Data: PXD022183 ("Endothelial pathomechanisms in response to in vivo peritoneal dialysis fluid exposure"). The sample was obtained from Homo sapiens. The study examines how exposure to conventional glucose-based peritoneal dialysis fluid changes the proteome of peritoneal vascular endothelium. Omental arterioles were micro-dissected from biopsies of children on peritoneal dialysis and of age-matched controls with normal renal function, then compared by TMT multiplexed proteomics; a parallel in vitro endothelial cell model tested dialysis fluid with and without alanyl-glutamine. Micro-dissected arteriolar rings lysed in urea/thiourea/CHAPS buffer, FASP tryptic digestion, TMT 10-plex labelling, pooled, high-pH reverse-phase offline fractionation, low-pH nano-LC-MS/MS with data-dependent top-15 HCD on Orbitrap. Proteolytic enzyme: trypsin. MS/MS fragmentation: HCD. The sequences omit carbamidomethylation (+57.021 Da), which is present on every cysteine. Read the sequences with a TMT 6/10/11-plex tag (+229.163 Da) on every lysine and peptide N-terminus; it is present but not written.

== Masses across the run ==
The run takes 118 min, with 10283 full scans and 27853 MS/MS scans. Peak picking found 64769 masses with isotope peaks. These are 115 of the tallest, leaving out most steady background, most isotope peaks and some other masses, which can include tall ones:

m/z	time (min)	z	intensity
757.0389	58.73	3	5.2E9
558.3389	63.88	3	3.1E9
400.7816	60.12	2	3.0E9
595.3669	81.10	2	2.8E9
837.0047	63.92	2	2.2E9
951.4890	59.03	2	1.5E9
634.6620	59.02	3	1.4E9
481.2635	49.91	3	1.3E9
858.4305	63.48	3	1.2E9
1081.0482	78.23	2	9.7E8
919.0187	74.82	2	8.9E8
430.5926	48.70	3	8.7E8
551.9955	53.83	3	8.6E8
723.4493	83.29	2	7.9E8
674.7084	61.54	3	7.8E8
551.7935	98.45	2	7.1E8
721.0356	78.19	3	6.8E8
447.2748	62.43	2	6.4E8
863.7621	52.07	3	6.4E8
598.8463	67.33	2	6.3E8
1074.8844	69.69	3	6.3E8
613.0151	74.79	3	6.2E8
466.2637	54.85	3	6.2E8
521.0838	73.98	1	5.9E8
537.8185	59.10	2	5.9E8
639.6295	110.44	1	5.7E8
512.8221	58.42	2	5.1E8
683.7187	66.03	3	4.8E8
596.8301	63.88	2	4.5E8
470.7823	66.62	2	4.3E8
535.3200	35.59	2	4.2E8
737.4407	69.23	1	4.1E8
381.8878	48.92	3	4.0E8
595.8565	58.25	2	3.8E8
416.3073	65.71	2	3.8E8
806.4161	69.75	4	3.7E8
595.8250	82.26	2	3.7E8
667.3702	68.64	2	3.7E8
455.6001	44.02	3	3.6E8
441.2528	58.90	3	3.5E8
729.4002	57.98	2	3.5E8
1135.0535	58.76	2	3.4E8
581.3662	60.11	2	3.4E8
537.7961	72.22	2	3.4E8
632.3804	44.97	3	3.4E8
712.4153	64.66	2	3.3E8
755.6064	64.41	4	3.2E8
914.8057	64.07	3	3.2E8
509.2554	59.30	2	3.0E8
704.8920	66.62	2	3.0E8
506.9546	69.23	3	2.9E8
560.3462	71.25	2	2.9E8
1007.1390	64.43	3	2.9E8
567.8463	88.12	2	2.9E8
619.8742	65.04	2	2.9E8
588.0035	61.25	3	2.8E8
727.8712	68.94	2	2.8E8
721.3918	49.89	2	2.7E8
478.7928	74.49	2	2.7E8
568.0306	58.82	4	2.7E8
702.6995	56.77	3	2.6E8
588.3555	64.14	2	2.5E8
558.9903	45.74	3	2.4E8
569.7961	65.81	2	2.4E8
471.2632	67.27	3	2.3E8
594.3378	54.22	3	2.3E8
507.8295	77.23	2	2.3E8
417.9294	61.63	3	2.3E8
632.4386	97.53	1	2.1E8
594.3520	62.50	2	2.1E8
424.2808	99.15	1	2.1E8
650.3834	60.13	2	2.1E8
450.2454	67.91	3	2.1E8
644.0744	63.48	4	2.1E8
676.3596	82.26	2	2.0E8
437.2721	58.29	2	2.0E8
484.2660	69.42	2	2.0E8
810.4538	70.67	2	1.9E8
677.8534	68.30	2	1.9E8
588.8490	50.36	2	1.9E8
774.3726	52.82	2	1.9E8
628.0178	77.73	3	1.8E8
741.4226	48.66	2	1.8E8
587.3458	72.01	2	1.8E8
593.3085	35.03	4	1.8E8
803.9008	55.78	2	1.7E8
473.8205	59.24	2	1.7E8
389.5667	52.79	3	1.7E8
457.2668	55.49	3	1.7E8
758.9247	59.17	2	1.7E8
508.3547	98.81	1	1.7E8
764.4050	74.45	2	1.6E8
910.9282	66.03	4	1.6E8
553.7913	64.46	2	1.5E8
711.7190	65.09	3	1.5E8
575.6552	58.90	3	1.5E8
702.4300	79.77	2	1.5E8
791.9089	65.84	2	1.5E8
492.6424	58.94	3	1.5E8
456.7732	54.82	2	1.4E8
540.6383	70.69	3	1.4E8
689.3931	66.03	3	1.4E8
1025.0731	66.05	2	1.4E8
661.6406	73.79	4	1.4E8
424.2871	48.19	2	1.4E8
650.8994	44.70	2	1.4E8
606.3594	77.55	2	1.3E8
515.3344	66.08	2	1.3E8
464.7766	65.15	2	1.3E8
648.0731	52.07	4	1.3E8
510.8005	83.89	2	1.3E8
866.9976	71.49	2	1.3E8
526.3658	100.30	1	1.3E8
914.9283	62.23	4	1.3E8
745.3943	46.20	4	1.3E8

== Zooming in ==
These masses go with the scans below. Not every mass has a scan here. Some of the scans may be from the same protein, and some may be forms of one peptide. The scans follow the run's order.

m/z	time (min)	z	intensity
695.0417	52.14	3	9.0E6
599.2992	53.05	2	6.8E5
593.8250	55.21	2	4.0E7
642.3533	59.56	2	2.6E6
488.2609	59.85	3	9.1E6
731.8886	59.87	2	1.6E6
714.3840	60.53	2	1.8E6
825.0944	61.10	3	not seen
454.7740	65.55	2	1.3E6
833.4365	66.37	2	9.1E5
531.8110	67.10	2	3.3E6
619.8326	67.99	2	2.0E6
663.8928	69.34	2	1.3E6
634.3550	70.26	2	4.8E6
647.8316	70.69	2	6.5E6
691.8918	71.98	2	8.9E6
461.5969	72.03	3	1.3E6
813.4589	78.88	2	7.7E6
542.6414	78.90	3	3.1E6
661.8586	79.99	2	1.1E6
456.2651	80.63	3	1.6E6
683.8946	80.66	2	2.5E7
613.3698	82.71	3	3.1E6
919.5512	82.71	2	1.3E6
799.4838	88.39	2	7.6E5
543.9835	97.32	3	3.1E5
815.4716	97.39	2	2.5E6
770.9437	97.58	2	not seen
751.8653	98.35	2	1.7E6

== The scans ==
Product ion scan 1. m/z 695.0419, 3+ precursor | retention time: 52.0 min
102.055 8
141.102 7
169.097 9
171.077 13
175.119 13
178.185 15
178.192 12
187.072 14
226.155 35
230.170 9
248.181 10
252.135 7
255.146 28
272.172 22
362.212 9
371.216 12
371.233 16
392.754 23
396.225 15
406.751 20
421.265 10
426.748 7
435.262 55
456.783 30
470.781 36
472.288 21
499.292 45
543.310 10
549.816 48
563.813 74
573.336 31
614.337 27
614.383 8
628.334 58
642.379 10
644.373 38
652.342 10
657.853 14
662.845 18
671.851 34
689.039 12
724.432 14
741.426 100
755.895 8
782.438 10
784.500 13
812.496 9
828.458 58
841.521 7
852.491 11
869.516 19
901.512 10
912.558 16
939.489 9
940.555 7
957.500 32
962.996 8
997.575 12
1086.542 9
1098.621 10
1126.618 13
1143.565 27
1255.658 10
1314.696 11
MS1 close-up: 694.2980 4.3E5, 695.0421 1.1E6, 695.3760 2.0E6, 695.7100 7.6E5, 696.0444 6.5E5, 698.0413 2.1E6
Annotated peaks: y1 = 175.119, y2 = 272.172, y4 = 472.288, y5 = 573.336, y6 = 644.373, y7 = 741.426, y7(2+) = 371.216, y8 = 828.458, y9 = 957.500, y10 = 1086.542, y11 = 1143.565, b6(2+) = 371.233, b7 = 812.496, b7(2+) = 406.751, b8 = 869.516, b8(2+) = 435.262, b9 = 940.555, b9(2+) = 470.781, b10 = 997.575, b10(2+) = 499.292, b11 = 1126.618, b11(2+) = 563.813, b12 = 1255.658, b12(2+) = 628.334, b13(2+) = 671.851, b15(2+) = 755.895, y2-NH3 = 255.146, y7-H2O(2+) = 362.212, y9-H2O = 939.489, b6-NH3 = 724.432, b8-NH3 = 852.491, b8-NH3(2+) = 426.748, b13-H2O(2+) = 662.845, a7 = 784.500, a8 = 841.521, a9 = 912.558, a11 = 1098.621, precursor-H2O(3+) = 689.039, int(PA-CO) = 141.102, int(PA) = 169.097, int(GE) = 187.072, imm E = 102.055, whole tag = 230.170
Best hit: RGLGAGAGAGEESPATSLPR [0.99]
From: Membrane-associated progesterone receptor component 2 (PGRMC2, O15173)

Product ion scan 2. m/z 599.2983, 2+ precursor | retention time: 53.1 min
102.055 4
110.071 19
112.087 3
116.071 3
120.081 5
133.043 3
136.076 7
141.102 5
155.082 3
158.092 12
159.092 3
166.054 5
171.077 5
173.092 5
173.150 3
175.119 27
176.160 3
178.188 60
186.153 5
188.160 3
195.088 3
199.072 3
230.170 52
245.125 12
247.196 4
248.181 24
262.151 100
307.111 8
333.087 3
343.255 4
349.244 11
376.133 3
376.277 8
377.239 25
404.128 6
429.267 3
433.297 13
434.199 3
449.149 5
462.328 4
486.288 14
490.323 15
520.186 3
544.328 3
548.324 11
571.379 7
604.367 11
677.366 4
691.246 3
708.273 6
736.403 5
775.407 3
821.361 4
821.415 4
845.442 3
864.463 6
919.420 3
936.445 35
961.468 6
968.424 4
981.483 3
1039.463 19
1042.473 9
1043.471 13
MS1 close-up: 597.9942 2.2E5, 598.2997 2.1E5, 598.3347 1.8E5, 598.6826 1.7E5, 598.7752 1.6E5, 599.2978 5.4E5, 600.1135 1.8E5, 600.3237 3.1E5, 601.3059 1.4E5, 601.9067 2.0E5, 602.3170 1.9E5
Annotated peaks: y1 = 175.119, y2 = 262.151, y4 = 434.199, y6 = 708.273, y7 = 821.361, b1 = 377.239, b2 = 490.323, b3 = 604.367, b5 = 821.415, b6 = 936.445, y1-NH3 = 158.092, y2-NH3 = 245.125, y6-NH3 = 691.246, b6-NH3 = 919.420, a1 = 349.244, a2 = 462.328, int(CGD) = 333.087, imm R-NH3 = 112.087, imm F = 120.081, imm C(cam) = 133.043, whole tag = 230.170
Best hit: FINCGDSR [0.99]
From: Protein phosphatase 1B (PPM1B, O75688) (or a close relative)

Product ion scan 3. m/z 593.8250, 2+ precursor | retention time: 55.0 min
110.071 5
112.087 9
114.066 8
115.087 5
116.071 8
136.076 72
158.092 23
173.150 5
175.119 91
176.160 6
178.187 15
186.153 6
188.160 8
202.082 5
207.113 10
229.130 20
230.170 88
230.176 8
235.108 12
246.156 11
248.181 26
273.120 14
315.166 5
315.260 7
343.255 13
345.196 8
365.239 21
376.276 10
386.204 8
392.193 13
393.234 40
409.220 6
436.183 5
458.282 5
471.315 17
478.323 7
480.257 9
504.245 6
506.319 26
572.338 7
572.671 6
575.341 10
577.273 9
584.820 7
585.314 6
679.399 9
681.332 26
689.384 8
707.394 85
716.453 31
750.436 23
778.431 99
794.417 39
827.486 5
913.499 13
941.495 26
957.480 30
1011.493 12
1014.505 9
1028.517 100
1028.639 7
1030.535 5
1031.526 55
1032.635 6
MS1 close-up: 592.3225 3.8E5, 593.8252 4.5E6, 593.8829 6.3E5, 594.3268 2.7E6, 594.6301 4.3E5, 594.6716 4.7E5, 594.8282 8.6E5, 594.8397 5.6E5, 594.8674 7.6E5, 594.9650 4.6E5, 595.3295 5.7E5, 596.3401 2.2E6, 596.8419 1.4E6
Annotated peaks: y1 = 175.119, y2 = 246.156, y3 = 409.220, y4 = 480.257, y6 = 681.332, y7 = 794.417, b1 = 393.234, b2 = 506.319, b4 = 707.394, b5 = 778.431, b6 = 941.495, y1-NH3 = 158.092, y2-NH3 = 229.130, y3-NH3 = 392.193, y5-NH3 = 577.273, b3-H2O = 575.341, b4-H2O = 689.384, a1 = 365.239, a2 = 478.323, a4 = 679.399, a5 = 750.436, a6 = 913.499, precursor-H2O(2+) = 584.820, precursor-NH3(2+) = 585.314, int(SN) = 202.082, int(AY-CO) = 207.113, int(AY) = 235.108, int(SNA) = 273.120, int(LSN) = 315.166, int(LSNA) = 386.204, int(SNAY) = 436.183, imm R-NH3 = 112.087, imm Y = 136.076, whole tag = 230.170
Best hit: YLSNAYAR [0.99]
From: Chloride intracellular channel protein 1 (CLIC1, O00299)

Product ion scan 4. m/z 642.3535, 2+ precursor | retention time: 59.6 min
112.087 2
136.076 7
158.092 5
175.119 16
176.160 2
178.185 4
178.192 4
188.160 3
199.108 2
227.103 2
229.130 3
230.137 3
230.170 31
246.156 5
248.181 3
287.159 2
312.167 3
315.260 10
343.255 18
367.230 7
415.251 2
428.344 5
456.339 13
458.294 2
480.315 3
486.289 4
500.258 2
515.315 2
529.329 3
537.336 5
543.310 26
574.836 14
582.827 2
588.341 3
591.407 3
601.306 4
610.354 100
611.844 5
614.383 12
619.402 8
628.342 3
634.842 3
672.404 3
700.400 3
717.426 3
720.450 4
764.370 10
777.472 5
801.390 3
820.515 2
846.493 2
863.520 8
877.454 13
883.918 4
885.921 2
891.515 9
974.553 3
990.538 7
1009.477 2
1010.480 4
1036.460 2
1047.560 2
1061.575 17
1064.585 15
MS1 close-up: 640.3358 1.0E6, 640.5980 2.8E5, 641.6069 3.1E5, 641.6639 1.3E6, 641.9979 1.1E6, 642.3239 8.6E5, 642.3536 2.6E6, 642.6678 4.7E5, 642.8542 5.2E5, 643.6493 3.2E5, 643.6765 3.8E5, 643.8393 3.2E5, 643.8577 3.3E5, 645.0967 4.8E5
Annotated peaks: y1 = 175.119, y2 = 246.156, b1 = 343.255, b2 = 456.339, b3 = 619.402, b4 = 720.450, b5 = 777.472, b6 = 891.515, y1-NH3 = 158.092, y2-NH3 = 229.130, y5-CH4SO = 500.258, y6-CH4SO = 601.306, y7-CH4SO = 764.370, y8-CH4SO = 877.454, b7-CH4SO = 974.553, a1 = 315.260, a2 = 428.344, a3 = 591.407, a6 = 863.520, precursor-CH4SO(2+) = 610.354, imm R-NH3 = 112.087, imm Y = 136.076, whole tag = 230.170
Best hit: LIYTGNM[+15.9949]AR [0.99]
From: Transmembrane protein 70, mitochondrial (TMEM70, Q9BUB7)

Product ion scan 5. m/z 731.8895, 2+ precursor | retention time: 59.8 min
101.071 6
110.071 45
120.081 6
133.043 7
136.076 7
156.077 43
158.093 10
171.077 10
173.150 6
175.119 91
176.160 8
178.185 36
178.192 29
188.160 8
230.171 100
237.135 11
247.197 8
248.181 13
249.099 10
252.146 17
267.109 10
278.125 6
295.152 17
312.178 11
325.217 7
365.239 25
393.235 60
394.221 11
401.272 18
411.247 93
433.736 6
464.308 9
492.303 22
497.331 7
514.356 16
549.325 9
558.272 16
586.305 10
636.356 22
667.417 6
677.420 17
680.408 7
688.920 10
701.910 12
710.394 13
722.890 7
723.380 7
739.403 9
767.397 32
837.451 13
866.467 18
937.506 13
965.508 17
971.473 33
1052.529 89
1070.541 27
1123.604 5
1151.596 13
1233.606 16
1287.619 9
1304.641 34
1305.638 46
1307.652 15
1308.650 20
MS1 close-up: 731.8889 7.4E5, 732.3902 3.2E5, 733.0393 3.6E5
Annotated peaks: y1 = 175.119, y2 = 312.178, y3 = 411.247, y9 = 971.473, y10 = 1070.541, b1 = 393.235, b2 = 492.303, b3 = 549.325, b4 = 636.356, b5 = 767.397, b6 = 866.467, b7 = 937.506, b8 = 1052.529, b9 = 1151.596, y1-NH3 = 158.093, y2-NH3 = 295.152, y3-NH3 = 394.221, a1 = 365.239, a2 = 464.308, a5 = 739.403, a9 = 1123.604, precursor-H2O(2+) = 722.890, precursor-NH3(2+) = 723.380, int(VH) = 237.135, imm H = 110.071, imm Y = 136.076, whole tag = 230.171
Best hit: YVGSMVADVHR [0.99]
From: Fructose-1,6-bisphosphatase 1 (FBP1, P09467) (or a close relative)

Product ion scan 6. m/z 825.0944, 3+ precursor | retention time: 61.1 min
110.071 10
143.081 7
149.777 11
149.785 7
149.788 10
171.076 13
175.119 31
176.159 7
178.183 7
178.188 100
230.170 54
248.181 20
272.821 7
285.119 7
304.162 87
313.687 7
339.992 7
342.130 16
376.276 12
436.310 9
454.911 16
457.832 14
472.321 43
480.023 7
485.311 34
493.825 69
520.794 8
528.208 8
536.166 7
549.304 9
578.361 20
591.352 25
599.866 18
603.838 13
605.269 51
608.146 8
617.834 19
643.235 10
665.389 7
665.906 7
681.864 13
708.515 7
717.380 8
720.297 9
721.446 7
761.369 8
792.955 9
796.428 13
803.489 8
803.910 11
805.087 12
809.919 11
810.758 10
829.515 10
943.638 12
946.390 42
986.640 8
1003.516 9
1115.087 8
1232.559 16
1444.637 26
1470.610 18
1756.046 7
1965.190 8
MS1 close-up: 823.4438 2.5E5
Annotated peaks: no assignments
Best hit: unidentified

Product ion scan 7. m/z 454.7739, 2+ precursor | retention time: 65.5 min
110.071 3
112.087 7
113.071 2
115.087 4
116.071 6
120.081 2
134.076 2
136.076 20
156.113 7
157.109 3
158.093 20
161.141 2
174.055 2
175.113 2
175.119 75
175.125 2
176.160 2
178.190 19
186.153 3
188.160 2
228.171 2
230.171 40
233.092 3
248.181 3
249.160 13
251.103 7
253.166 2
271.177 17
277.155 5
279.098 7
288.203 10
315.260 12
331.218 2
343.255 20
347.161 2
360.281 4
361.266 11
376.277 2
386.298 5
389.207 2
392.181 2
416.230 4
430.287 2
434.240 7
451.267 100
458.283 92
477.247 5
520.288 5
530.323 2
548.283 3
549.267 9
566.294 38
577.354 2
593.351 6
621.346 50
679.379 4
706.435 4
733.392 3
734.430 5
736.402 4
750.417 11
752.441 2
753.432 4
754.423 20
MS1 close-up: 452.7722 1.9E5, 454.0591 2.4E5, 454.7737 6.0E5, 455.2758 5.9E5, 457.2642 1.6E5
Annotated peaks: no assignments
Best hit: none found

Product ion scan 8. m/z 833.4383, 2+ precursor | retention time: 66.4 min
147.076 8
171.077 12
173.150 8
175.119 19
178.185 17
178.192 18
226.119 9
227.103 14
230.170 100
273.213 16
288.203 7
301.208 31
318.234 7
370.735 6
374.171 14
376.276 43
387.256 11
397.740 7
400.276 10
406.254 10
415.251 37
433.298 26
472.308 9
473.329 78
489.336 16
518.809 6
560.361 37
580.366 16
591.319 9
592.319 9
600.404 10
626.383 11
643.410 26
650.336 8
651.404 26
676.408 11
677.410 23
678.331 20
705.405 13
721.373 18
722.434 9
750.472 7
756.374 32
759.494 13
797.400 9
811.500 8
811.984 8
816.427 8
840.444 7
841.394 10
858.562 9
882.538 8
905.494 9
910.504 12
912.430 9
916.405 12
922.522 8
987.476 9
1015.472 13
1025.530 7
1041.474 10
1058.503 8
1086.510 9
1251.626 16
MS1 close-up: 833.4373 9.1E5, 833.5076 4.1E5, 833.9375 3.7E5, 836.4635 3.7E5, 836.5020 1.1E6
Annotated peaks: y1 = 376.276, y2 = 433.298, y3 = 580.366, y4 = 651.404, y5 = 750.472, y6 = 910.504, y7 = 1025.530, y9 = 1251.626, b1 = 301.208, b2 = 415.251, b5 = 756.374, b6 = 916.405, b7 = 1015.472, b8 = 1086.510, a1 = 273.213, a2 = 387.256, a7 = 987.476, whole tag = 230.170
Best hit: ANPEDCVAFGK [0.99]
From: Microsomal glutathione S-transferase 1 (MGST1, P10620)

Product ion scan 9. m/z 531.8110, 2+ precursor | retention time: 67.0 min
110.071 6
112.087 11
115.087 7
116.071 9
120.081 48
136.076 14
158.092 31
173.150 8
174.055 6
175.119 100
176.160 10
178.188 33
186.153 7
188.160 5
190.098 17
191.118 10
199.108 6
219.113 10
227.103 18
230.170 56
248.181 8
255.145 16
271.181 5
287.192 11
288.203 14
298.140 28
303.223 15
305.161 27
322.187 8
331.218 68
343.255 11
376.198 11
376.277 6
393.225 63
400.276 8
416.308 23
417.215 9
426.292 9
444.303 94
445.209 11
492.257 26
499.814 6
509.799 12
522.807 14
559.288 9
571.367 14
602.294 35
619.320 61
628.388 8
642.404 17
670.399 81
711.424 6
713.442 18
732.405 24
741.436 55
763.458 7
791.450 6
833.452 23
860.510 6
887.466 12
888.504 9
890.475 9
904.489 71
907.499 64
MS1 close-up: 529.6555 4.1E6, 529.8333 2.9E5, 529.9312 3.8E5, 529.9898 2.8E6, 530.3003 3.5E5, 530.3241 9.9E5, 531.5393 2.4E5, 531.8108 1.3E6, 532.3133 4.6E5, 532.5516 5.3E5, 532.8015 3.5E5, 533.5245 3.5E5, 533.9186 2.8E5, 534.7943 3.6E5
Annotated peaks: y1 = 175.119, y2 = 322.187, y3 = 393.225, y5 = 619.320, y6 = 732.405, b1 = 331.218, b2 = 444.303, b4 = 670.399, b5 = 741.436, b6 = 888.504, y1-NH3 = 158.092, y2-NH3 = 305.161, y3-NH3 = 376.198, y5-NH3 = 602.294, b2-H2O = 426.292, a1 = 303.223, a2 = 416.308, a4 = 642.404, a5 = 713.442, a6 = 860.510, precursor-H2O(2+) = 522.807, int(AF-CO) = 191.118, int(PE-CO) = 199.108, int(AF) = 219.113, int(PE) = 227.103, int(PEA) = 298.140, int(PEAF) = 445.209, imm R-NH3 = 112.087, imm F = 120.081, whole tag = 230.170
Best hit: TIPEAFR [0.95]
From: Chloride intracellular channel protein 1 (CLIC1, O00299)

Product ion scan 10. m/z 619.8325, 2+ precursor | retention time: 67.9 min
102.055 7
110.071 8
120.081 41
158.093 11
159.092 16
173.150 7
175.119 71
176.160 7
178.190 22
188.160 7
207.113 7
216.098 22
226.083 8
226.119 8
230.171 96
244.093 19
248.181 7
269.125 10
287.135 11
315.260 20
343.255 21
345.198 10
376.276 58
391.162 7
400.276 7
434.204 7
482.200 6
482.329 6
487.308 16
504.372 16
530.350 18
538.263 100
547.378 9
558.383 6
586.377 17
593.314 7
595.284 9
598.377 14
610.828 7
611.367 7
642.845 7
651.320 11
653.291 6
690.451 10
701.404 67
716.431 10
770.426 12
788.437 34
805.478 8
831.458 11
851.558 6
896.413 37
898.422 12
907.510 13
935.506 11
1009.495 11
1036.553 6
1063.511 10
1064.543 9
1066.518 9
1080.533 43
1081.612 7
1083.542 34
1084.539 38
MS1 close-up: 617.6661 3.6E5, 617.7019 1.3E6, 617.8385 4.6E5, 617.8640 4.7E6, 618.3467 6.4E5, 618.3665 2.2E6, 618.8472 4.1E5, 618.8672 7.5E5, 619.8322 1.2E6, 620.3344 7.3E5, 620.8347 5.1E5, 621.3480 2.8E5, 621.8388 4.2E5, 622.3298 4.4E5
Annotated peaks: y1 = 175.119, y4 = 538.263, y5 = 653.291, y8 = 896.413, b1 = 343.255, b2 = 400.276, b3 = 487.308, b4 = 586.377, b5 = 701.404, b6 = 788.437, b7 = 935.506, b8 = 1064.543, y1-NH3 = 158.093, y2-NH3 = 287.135, y3-NH3 = 434.204, b6-H2O = 770.426, a1 = 315.260, a4 = 558.383, a7 = 907.510, a8 = 1036.553, precursor-H2O(2+) = 610.828, imm E = 102.055, imm F = 120.081, whole tag = 230.171
Best hit: LGSVDSFER [0.99]
From: TBC1 domain family member 4 (TBC1D4, O60343)

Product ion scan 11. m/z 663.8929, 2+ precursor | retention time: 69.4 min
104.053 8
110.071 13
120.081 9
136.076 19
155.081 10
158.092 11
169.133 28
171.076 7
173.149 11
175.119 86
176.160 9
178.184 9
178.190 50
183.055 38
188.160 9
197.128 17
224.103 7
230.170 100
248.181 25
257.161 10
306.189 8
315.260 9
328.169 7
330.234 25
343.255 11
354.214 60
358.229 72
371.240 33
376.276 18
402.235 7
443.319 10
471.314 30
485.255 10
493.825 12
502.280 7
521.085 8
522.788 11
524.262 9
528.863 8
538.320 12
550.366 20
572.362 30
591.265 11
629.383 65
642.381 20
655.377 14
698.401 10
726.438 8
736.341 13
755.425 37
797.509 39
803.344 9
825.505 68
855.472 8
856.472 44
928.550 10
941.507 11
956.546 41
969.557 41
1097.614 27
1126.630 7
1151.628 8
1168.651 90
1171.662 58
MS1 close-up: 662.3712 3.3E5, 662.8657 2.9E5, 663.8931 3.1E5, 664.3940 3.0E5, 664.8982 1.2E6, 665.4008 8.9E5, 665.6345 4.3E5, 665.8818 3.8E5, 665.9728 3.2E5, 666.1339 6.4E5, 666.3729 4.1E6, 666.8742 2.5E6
Annotated peaks: y1 = 175.119, y3 = 371.240, y4 = 502.280, y6 = 698.401, y7 = 755.425, y8 = 856.472, y9 = 969.557, b1 = 358.229, b2 = 471.314, b3 = 572.362, b4 = 629.383, b5 = 726.438, b6 = 825.505, b7 = 956.546, y1-NH3 = 158.092, y2-NH3 = 257.161, y3-NH3 = 354.214, y4-NH3 = 485.255, a1 = 330.234, a2 = 443.319, a6 = 797.509, a7 = 928.550, precursor-NH3(2+) = 655.377, int(GP) = 155.081, int(PV-CO) = 169.133, int(PV) = 197.128, int(PVM) = 328.169, imm M = 104.053, whole tag = 230.170
Best hit: QLTGPVMPVR [0.99]
From: Large ribosomal subunit protein eL13 (RPL13, P26373)

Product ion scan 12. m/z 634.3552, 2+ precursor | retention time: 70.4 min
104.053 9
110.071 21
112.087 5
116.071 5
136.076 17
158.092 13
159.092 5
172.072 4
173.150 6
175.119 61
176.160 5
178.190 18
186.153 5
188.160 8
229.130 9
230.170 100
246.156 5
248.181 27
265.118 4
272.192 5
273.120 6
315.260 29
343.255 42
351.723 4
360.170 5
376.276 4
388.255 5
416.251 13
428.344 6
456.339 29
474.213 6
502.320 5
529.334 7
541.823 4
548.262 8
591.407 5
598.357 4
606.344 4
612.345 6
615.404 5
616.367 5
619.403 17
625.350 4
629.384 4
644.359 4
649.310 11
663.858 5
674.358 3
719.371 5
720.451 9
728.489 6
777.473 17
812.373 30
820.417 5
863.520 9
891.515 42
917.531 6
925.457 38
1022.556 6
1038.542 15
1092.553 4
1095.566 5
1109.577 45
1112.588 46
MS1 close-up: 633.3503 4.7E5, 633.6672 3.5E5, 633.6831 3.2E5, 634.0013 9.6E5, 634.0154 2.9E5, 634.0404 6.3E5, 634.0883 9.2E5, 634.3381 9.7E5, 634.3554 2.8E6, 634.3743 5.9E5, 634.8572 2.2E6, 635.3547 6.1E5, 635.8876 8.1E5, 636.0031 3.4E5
Relative to scan 4, this peptide measures about 16.00 Da lighter. The peaks in common include scan 4's b1, b2, b3, b4, b5, b6, y1 and y2.
Annotated peaks: y1 = 175.119, y2 = 246.156, y5 = 548.262, y6 = 649.310, y7 = 812.373, y8 = 925.457, b1 = 343.255, b2 = 456.339, b3 = 619.403, b4 = 720.451, b5 = 777.473, b6 = 891.515, b7 = 1022.556, y1-NH3 = 158.092, y2-NH3 = 229.130, y3-NH3 = 360.170, y4-NH3 = 474.213, a1 = 315.260, a2 = 428.344, a3 = 591.407, a6 = 863.520, precursor-H2O(2+) = 625.350, int(GN) = 172.072, int(YT) = 265.118, int(TGN) = 273.120, imm M = 104.053, imm R-NH3 = 112.087, imm Y = 136.076, whole tag = 230.170
Best hit: LIYTGNMAR [0.99]
From: Transmembrane protein 70, mitochondrial (TMEM70, Q9BUB7)

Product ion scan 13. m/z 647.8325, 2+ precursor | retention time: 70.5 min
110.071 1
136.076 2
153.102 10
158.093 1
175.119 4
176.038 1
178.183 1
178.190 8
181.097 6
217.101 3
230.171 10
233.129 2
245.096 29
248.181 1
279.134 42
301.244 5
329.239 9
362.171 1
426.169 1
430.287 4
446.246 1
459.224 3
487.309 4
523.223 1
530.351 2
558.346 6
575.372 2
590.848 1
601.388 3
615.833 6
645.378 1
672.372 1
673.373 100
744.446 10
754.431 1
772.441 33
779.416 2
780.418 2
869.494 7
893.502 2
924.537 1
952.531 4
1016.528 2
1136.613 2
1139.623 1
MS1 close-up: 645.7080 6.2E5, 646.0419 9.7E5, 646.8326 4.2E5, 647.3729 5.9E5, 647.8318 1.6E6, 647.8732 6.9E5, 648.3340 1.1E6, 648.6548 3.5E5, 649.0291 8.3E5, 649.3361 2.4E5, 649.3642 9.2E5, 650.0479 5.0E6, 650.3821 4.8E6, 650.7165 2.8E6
Annotated peaks: y2 = 279.134, y3 = 426.169, y4 = 523.223, b1 = 329.239, b2 = 430.287, b3 = 487.309, b4 = 558.346, b5 = 673.373, b6 = 772.441, b7 = 869.494, b8 = 1016.528, y3-CH4SO = 362.171, y4-CH4SO = 459.224, b6-H2O = 754.431, b8-CH4SO = 952.531, a1 = 301.244, a4 = 530.351, a5 = 645.378, a6 = 744.446, precursor-CH4SO(2+) = 615.833, int(PM[+15.9949]-CO) = 217.101, int(PM[+15.9949]) = 245.096, imm Y = 136.076, whole tag = 230.171
Best hit: VTGADVPM[+15.9949]PY [0.99]
From: Pyruvate dehydrogenase E1 component subunit beta, mitochondrial (PDHB, P11177)

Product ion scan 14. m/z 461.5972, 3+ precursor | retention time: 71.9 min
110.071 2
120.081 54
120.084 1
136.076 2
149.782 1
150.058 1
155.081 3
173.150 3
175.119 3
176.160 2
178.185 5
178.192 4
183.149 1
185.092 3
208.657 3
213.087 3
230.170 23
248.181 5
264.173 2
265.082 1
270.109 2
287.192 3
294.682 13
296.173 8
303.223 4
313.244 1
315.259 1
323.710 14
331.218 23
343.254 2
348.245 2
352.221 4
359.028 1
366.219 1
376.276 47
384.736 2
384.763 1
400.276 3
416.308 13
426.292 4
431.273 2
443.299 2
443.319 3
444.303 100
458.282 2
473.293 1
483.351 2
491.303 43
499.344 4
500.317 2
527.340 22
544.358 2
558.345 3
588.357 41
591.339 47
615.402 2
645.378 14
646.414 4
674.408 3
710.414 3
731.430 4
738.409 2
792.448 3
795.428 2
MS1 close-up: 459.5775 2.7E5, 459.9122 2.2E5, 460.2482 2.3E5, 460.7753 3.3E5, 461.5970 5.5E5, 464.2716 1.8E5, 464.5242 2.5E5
Annotated peaks: y1 = 376.276, y2 = 491.303, y3 = 588.357, y3(2+) = 294.682, y4 = 645.378, y5 = 792.448, b1 = 331.218, b2 = 444.303, b3 = 591.339, b4 = 738.409, b5 = 795.428, y2-H2O = 473.293, b2-H2O = 426.292, b3-CH4SO = 527.340, b4-CH4SO = 674.408, b5-CH4SO = 731.430, a1 = 303.223, a2 = 416.308, a4 = 710.414, int(GP) = 155.081, int(PD-CO) = 185.092, int(PD) = 213.087, int(GPD) = 270.109, imm F = 120.081, whole tag = 230.170
Best hit: TIM[+15.9949]FGPDK [0.99]
From: Calnexin (CANX, P27824)

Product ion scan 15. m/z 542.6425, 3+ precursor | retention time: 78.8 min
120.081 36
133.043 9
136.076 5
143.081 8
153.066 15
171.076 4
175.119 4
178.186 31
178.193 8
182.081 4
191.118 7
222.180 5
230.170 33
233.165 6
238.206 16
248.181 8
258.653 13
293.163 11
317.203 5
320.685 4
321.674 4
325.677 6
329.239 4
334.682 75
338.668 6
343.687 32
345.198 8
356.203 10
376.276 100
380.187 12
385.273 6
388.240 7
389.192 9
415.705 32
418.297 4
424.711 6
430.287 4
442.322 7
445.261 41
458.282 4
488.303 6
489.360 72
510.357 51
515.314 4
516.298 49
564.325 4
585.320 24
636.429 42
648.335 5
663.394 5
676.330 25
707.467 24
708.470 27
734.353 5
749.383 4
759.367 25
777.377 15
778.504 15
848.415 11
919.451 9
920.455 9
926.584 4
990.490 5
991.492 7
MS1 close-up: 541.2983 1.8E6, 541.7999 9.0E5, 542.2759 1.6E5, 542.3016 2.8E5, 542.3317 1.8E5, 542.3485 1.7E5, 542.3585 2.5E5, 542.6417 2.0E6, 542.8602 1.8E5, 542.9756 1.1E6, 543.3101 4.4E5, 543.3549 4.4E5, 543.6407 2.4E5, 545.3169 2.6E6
Annotated peaks: y1 = 376.276, y2 = 489.360, y3 = 636.429, y4 = 707.467, y5 = 778.504, b1 = 317.203, b2 = 388.240, b3 = 445.261, b4 = 516.298, b5 = 676.330, b6 = 777.377, b7 = 848.415, b8 = 919.451, b9 = 990.490, b6-H2O = 759.367, a4 = 488.303, a5 = 648.335, a6 = 749.383, int(AA) = 143.081, imm F = 120.081, imm C(cam) = 133.043, whole tag = 230.170, b8 iso1 = 920.455
Best hit: SAGACTAAAFLK [0.99]
From: Cytosol aminopeptidase (LAP3, P28838)

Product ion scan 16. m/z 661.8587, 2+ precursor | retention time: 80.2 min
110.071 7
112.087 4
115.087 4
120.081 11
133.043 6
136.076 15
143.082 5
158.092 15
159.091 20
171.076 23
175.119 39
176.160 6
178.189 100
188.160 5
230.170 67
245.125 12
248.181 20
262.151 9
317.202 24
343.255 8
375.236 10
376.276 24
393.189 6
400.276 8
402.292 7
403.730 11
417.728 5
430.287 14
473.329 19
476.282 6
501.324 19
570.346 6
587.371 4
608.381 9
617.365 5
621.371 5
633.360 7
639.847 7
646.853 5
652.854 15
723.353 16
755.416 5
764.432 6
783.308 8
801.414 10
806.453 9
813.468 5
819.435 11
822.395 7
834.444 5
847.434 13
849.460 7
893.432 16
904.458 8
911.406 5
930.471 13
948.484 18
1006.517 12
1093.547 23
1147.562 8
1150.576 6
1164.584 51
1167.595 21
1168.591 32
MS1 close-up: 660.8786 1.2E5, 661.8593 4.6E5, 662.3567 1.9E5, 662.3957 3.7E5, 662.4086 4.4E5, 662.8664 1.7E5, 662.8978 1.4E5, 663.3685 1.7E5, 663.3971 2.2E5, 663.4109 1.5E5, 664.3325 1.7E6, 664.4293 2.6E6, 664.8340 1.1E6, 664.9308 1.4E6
Annotated peaks: y1 = 175.119, y2 = 262.151, y3 = 375.236, y4 = 476.282, y6 = 822.395, y7 = 893.432, y8 = 1006.517, b1 = 317.202, b2 = 430.287, b3 = 501.324, b5 = 847.434, b6 = 948.484, y1-NH3 = 158.092, y2-NH3 = 245.125, b6-H2O = 930.471, a2 = 402.292, a3 = 473.329, a5 = 819.435, precursor-H2O(2+) = 652.854, imm R-NH3 = 112.087, imm C(cam) = 133.043, imm W = 159.091, whole tag = 230.170
Best hit: SIACWTLSR [0.99]
From: Transportin-2 (TNPO2, O14787)

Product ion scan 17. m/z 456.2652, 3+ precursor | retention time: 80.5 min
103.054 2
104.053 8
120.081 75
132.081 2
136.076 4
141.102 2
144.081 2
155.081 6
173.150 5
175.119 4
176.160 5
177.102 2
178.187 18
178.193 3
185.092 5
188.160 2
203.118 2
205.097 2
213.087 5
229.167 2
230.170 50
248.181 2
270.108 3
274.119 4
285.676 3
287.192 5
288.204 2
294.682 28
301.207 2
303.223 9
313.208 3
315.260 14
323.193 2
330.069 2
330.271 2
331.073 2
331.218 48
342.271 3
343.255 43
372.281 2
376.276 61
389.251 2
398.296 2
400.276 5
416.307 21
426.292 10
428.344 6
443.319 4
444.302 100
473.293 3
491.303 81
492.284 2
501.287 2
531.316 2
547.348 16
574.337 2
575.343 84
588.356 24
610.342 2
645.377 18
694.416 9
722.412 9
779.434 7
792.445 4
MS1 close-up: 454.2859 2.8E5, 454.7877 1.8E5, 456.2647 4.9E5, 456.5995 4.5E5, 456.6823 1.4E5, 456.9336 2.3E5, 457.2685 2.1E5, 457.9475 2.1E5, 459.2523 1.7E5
Against scan 14, the neutral mass is about 16.00 Da lighter. Recurring here: that scan's b1, b2, y1, y2, y3, y3(2+), y4 and y5. Shifted by that mass: scan 14's b3 to 575.343, b4 to 722.412, b5 to 779.434.
Annotated peaks: y1 = 376.276, y2 = 491.303, y3 = 588.356, y3(2+) = 294.682, y4 = 645.377, y4(2+) = 323.193, y5 = 792.445, b1 = 331.218, b2 = 444.302, b3 = 575.343, b4 = 722.412, b5 = 779.434, y2-H2O = 473.293, y3-H2O(2+) = 285.676, b2-H2O = 426.292, a1 = 303.223, a2 = 416.307, a3 = 547.348, a4 = 694.416, int(GP) = 155.081, int(FG-CO) = 177.102, int(PD-CO) = 185.092, int(FG) = 205.097, int(PD) = 213.087, int(GPD) = 270.108, imm M = 104.053, imm F = 120.081, whole tag = 230.170
Best hit: TIMFGPDK [0.99]
From: Calnexin (CANX, P27824)

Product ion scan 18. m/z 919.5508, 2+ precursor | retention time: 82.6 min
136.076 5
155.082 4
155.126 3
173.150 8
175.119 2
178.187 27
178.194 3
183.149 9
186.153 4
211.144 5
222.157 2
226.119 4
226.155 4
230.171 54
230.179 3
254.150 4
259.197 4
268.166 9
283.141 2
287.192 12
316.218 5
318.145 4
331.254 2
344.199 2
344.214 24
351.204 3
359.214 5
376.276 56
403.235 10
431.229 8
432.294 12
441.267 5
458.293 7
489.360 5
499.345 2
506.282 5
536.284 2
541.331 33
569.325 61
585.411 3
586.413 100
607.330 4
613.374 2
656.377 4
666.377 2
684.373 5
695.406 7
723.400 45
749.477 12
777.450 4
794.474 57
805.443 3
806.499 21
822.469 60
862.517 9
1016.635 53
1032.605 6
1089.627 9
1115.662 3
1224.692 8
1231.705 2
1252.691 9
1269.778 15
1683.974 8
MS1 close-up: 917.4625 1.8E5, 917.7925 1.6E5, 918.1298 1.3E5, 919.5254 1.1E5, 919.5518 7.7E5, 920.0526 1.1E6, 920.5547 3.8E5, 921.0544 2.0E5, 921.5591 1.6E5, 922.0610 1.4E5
Annotated peaks: y1 = 376.276, y2 = 489.360, y3 = 586.413, y4 = 749.477, y5 = 806.499, y7 = 1016.635, y10 = 1269.778, b1 = 287.192, b2 = 344.214, b3 = 441.267, b4 = 569.325, b5 = 666.377, b6 = 723.400, b7 = 822.469, b9 = 1032.605, b10 = 1089.627, b11 = 1252.691, b7-NH3 = 805.443, a1 = 259.197, a2 = 316.218, a4 = 541.331, a6 = 695.406, a7 = 794.474, a11 = 1224.692, int(GP) = 155.082, int(PL-CO) = 183.149, int(PL) = 211.144, int(PQ) = 226.119, int(PGV) = 254.150, int(PLG) = 268.166, int(GPQ) = 283.141, int(GYP) = 318.145, int(PGVP) = 351.204, int(PLGY) = 431.229, imm Y = 136.076, whole tag = 230.171
Best hit: GGPQPGVPLGYPIK [0.99]
From: Elastin (ELN, P15502)

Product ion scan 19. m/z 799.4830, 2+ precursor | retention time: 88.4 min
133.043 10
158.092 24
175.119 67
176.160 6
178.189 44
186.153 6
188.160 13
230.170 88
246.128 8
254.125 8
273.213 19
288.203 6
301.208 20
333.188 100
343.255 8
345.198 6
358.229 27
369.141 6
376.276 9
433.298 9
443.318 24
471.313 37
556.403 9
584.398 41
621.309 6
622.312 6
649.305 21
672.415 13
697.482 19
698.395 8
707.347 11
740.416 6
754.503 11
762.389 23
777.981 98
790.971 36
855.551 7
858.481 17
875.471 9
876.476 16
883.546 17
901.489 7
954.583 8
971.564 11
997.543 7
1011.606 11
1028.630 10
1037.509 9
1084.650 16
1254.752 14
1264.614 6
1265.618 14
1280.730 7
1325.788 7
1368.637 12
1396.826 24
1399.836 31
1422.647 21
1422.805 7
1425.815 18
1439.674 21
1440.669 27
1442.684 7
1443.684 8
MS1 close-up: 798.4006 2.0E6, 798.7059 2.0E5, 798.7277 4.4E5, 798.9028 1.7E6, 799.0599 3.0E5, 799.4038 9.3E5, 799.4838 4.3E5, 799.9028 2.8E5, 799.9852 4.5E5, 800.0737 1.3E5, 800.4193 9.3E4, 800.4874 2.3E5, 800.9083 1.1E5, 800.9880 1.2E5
Annotated peaks: y1 = 376.276, y2 = 433.298, b2 = 358.229, b3 = 471.313, b4 = 584.398, b5 = 697.482, b6 = 754.503, y8-NH3 = 997.543, a3 = 443.318, a4 = 556.403, precursor-NH3(2+) = 790.971, imm C(cam) = 133.043, whole tag = 230.170
Best hit: GALLLGPPGCGK [0.70] / something unlisted [0.30]
From: Mitochondrial inner membrane m-AAA protease component paraplegin (SPG7, Q9UQ90), if the peptide is right

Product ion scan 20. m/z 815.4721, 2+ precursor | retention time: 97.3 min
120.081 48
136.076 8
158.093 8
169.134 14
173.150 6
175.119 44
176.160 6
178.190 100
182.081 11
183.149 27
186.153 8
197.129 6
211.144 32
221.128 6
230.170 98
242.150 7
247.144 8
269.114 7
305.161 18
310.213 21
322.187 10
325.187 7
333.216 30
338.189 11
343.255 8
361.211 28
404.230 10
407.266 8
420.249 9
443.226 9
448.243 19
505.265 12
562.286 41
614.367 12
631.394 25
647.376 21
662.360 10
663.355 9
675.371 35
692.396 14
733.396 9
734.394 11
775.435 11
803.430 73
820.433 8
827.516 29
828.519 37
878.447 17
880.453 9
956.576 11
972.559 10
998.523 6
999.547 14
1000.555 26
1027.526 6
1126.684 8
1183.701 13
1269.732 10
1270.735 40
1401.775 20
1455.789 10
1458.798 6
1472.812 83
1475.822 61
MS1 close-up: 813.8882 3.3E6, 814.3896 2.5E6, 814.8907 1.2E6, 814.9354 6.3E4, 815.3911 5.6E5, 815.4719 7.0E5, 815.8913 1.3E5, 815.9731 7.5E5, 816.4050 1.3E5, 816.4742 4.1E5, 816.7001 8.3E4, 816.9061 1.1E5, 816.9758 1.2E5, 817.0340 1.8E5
Annotated peaks: y1 = 175.119, y2 = 322.187, y5 = 631.394, y7 = 827.516, y12 = 1269.732, b1 = 361.211, b2 = 448.243, b3 = 505.265, b4 = 562.286, b5 = 675.371, b6 = 803.430, b8 = 999.547, y1-NH3 = 158.093, y2-NH3 = 305.161, y3-NH3 = 404.230, y5-NH3 = 614.367, a1 = 333.216, a2 = 420.249, a5 = 647.376, a6 = 775.435, int(VPI) = 310.213, int(QPV) = 325.187, int(PVPI) = 407.266, imm F = 120.081, whole tag = 230.170
Best hit: MSGGLQPVPIVFR [0.99]
From: Pyruvate dehydrogenase E1 component subunit beta, mitochondrial (PDHB, P11177)

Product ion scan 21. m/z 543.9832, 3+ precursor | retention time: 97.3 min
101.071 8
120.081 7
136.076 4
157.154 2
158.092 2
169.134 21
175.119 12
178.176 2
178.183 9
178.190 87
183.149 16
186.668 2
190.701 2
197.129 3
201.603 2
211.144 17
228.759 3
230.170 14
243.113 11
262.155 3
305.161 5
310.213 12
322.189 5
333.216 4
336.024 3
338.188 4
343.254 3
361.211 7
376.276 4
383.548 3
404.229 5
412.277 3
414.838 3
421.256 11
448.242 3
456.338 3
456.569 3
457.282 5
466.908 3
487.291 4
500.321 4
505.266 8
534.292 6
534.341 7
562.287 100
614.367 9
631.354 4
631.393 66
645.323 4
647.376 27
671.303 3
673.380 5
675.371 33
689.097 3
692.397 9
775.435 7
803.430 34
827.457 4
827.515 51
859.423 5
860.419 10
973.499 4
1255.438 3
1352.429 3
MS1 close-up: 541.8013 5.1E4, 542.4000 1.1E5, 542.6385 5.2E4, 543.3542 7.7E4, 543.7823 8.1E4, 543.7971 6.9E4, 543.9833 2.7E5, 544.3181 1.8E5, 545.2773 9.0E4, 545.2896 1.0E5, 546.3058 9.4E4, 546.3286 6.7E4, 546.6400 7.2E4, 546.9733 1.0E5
The same neutral mass as scan 20, at another charge and at about the same time. The peaks in common include scan 20's b3, b4, b5, b6, y1, y2, y5 and y7.
Annotated peaks: y1 = 175.119, y2 = 322.189, y3 = 421.256, y4 = 534.341, y5 = 631.393, y7 = 827.515, b1 = 361.211, b2 = 448.242, b3 = 505.266, b4 = 562.287, b5 = 675.371, b6 = 803.430, y1-NH3 = 158.092, y2-NH3 = 305.161, y3-NH3 = 404.229, y5-NH3 = 614.367, a1 = 333.216, a4 = 534.292, a5 = 647.376, a6 = 775.435, int(PV-CO) = 169.134, int(PI-CO) = 183.149, int(PV) = 197.129, int(PI) = 211.144, int(VPI) = 310.213, int(PIVF) = 457.282, imm Q = 101.071, imm F = 120.081, whole tag = 230.170
Best hit: MSGGLQPVPIVFR [0.99]
From: Pyruvate dehydrogenase E1 component subunit beta, mitochondrial (PDHB, P11177)

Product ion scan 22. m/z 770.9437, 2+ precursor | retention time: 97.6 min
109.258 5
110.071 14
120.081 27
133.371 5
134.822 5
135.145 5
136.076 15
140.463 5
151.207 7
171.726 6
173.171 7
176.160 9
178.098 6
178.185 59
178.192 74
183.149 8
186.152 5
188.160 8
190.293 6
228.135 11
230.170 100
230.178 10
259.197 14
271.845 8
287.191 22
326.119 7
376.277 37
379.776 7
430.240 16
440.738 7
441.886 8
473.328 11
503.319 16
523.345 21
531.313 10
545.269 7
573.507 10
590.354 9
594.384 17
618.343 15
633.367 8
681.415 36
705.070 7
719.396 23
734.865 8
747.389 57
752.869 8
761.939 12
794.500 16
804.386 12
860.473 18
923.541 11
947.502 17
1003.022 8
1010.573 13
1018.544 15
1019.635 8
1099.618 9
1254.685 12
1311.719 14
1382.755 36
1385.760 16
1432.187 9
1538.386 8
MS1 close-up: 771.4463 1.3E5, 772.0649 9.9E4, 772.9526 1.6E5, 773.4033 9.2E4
Annotated peaks: y1 = 376.277, y2 = 523.345, y3 = 594.384, y4 = 681.415, y5 = 794.500, y6 = 923.541, y7 = 1010.573, y9 = 1254.685, b1 = 287.191, b3 = 531.313, b4 = 618.343, b5 = 747.389, b6 = 860.473, b7 = 947.502, b8 = 1018.544, a1 = 259.197, a3 = 503.319, a4 = 590.354, a5 = 719.396, precursor-H2O(2+) = 761.939, imm F = 120.081, whole tag = 230.170
Best hit: GPFSEISAFK [0.99]
From: Host cell factor 1 (HCFC1, P51610)

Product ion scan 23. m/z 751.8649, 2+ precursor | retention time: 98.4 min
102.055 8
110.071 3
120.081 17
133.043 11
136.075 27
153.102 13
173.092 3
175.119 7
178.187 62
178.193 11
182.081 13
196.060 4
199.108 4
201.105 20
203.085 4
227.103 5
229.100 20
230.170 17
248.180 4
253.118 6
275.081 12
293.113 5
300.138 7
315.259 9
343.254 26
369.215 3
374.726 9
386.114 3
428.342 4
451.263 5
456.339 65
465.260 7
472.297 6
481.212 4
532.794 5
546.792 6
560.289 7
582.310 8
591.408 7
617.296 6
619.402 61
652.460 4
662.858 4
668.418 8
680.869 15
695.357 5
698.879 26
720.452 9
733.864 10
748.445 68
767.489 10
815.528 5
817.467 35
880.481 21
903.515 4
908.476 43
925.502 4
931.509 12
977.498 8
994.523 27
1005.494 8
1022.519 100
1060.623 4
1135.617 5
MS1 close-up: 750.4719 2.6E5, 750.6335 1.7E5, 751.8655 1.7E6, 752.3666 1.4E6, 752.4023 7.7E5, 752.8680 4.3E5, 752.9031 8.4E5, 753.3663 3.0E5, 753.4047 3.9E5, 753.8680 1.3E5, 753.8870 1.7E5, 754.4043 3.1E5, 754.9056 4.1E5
Annotated peaks: y1 = 182.081, y2 = 253.118, y4 = 481.212, b1 = 343.254, b2 = 456.339, b3 = 619.402, b4 = 748.445, b5 = 908.476, b6 = 1022.519, b6-NH3 = 1005.494, a1 = 315.259, a2 = 428.342, a3 = 591.408, a4 = 720.452, a5 = 880.481, a6 = 994.523, int(PM-CO) = 201.105, int(MA) = 203.085, int(PM) = 229.100, int(CN) = 275.081, int(YE) = 293.113, int(PMA) = 300.138, imm E = 102.055, imm C(cam) = 133.043, imm Y = 136.075, whole tag = 230.170
Best hit: LLYECNPMAY [0.99]
From: Fructose-1,6-bisphosphatase 1 (FBP1, P09467)

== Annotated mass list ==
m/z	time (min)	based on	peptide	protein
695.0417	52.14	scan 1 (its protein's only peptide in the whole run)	RGLGAGAGAGEESPATSLPR	PGRMC2 (rests on one peptide)
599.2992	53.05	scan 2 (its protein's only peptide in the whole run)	FINCGDSR	PPM1B (or a close relative) (rests on one peptide)
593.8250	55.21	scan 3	YLSNAYAR	CLIC1
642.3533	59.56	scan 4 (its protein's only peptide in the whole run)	LIYTGNM[+15.9949]AR	TMEM70 (rests on one peptide)
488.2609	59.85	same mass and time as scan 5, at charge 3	YVGSMVADVHR	FBP1 (or a close relative)
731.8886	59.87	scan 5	YVGSMVADVHR	FBP1 (or a close relative)
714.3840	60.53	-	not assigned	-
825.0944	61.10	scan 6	not assigned	-
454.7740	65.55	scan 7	not assigned	-
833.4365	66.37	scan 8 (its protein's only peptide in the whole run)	ANPEDCVAFGK	MGST1 (rests on one peptide)
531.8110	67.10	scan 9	TIPEAFR	CLIC1
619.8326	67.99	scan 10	LGSVDSFER	TBC1D4
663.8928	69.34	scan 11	QLTGPVMPVR	RPL13
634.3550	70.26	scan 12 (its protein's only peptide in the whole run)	LIYTGNMAR	TMEM70 (rests on one peptide)
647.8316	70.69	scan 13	VTGADVPM[+15.9949]PY	PDHB
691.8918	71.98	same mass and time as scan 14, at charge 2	TIM[+15.9949]FGPDK	CANX
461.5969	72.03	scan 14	TIM[+15.9949]FGPDK	CANX
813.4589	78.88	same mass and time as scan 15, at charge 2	SAGACTAAAFLK	LAP3
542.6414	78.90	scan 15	SAGACTAAAFLK	LAP3
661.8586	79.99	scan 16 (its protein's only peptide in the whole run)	SIACWTLSR	TNPO2 (rests on one peptide)
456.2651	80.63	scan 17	TIMFGPDK	CANX
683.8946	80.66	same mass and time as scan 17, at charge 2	TIMFGPDK	CANX
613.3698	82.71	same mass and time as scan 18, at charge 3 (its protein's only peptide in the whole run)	GGPQPGVPLGYPIK	ELN (rests on one peptide)
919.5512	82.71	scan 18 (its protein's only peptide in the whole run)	GGPQPGVPLGYPIK	ELN (rests on one peptide)
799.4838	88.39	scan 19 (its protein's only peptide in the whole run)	GALLLGPPGCGK (uncertain)	SPG7, if the peptide is right (rests on one peptide)
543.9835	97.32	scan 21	MSGGLQPVPIVFR	PDHB
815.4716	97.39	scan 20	MSGGLQPVPIVFR	PDHB
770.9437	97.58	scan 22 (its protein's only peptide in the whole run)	GPFSEISAFK	HCFC1 (rests on one peptide)
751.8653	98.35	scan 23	LLYECNPMAY	FBP1

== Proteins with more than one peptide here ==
- Scans 3 and 9: 2 peptides of Chloride intracellular channel protein 1 (CLIC1, O00299). These scans cover residues 198-204 and 209-216 of its 241 residues.
- Scans 5 and 23: 2 peptides of Fructose-1,6-bisphosphatase 1 (FBP1, P09467). These scans cover residues 245-255 and 278-287 of its 338 residues. 1 of the peptides could also come from a close relative.
- Scans 13, 20 and 21: 2 peptides of Pyruvate dehydrogenase E1 component subunit beta, mitochondrial (PDHB, P11177). These scans cover residues 133-145 and 325-334 of its 359 residues.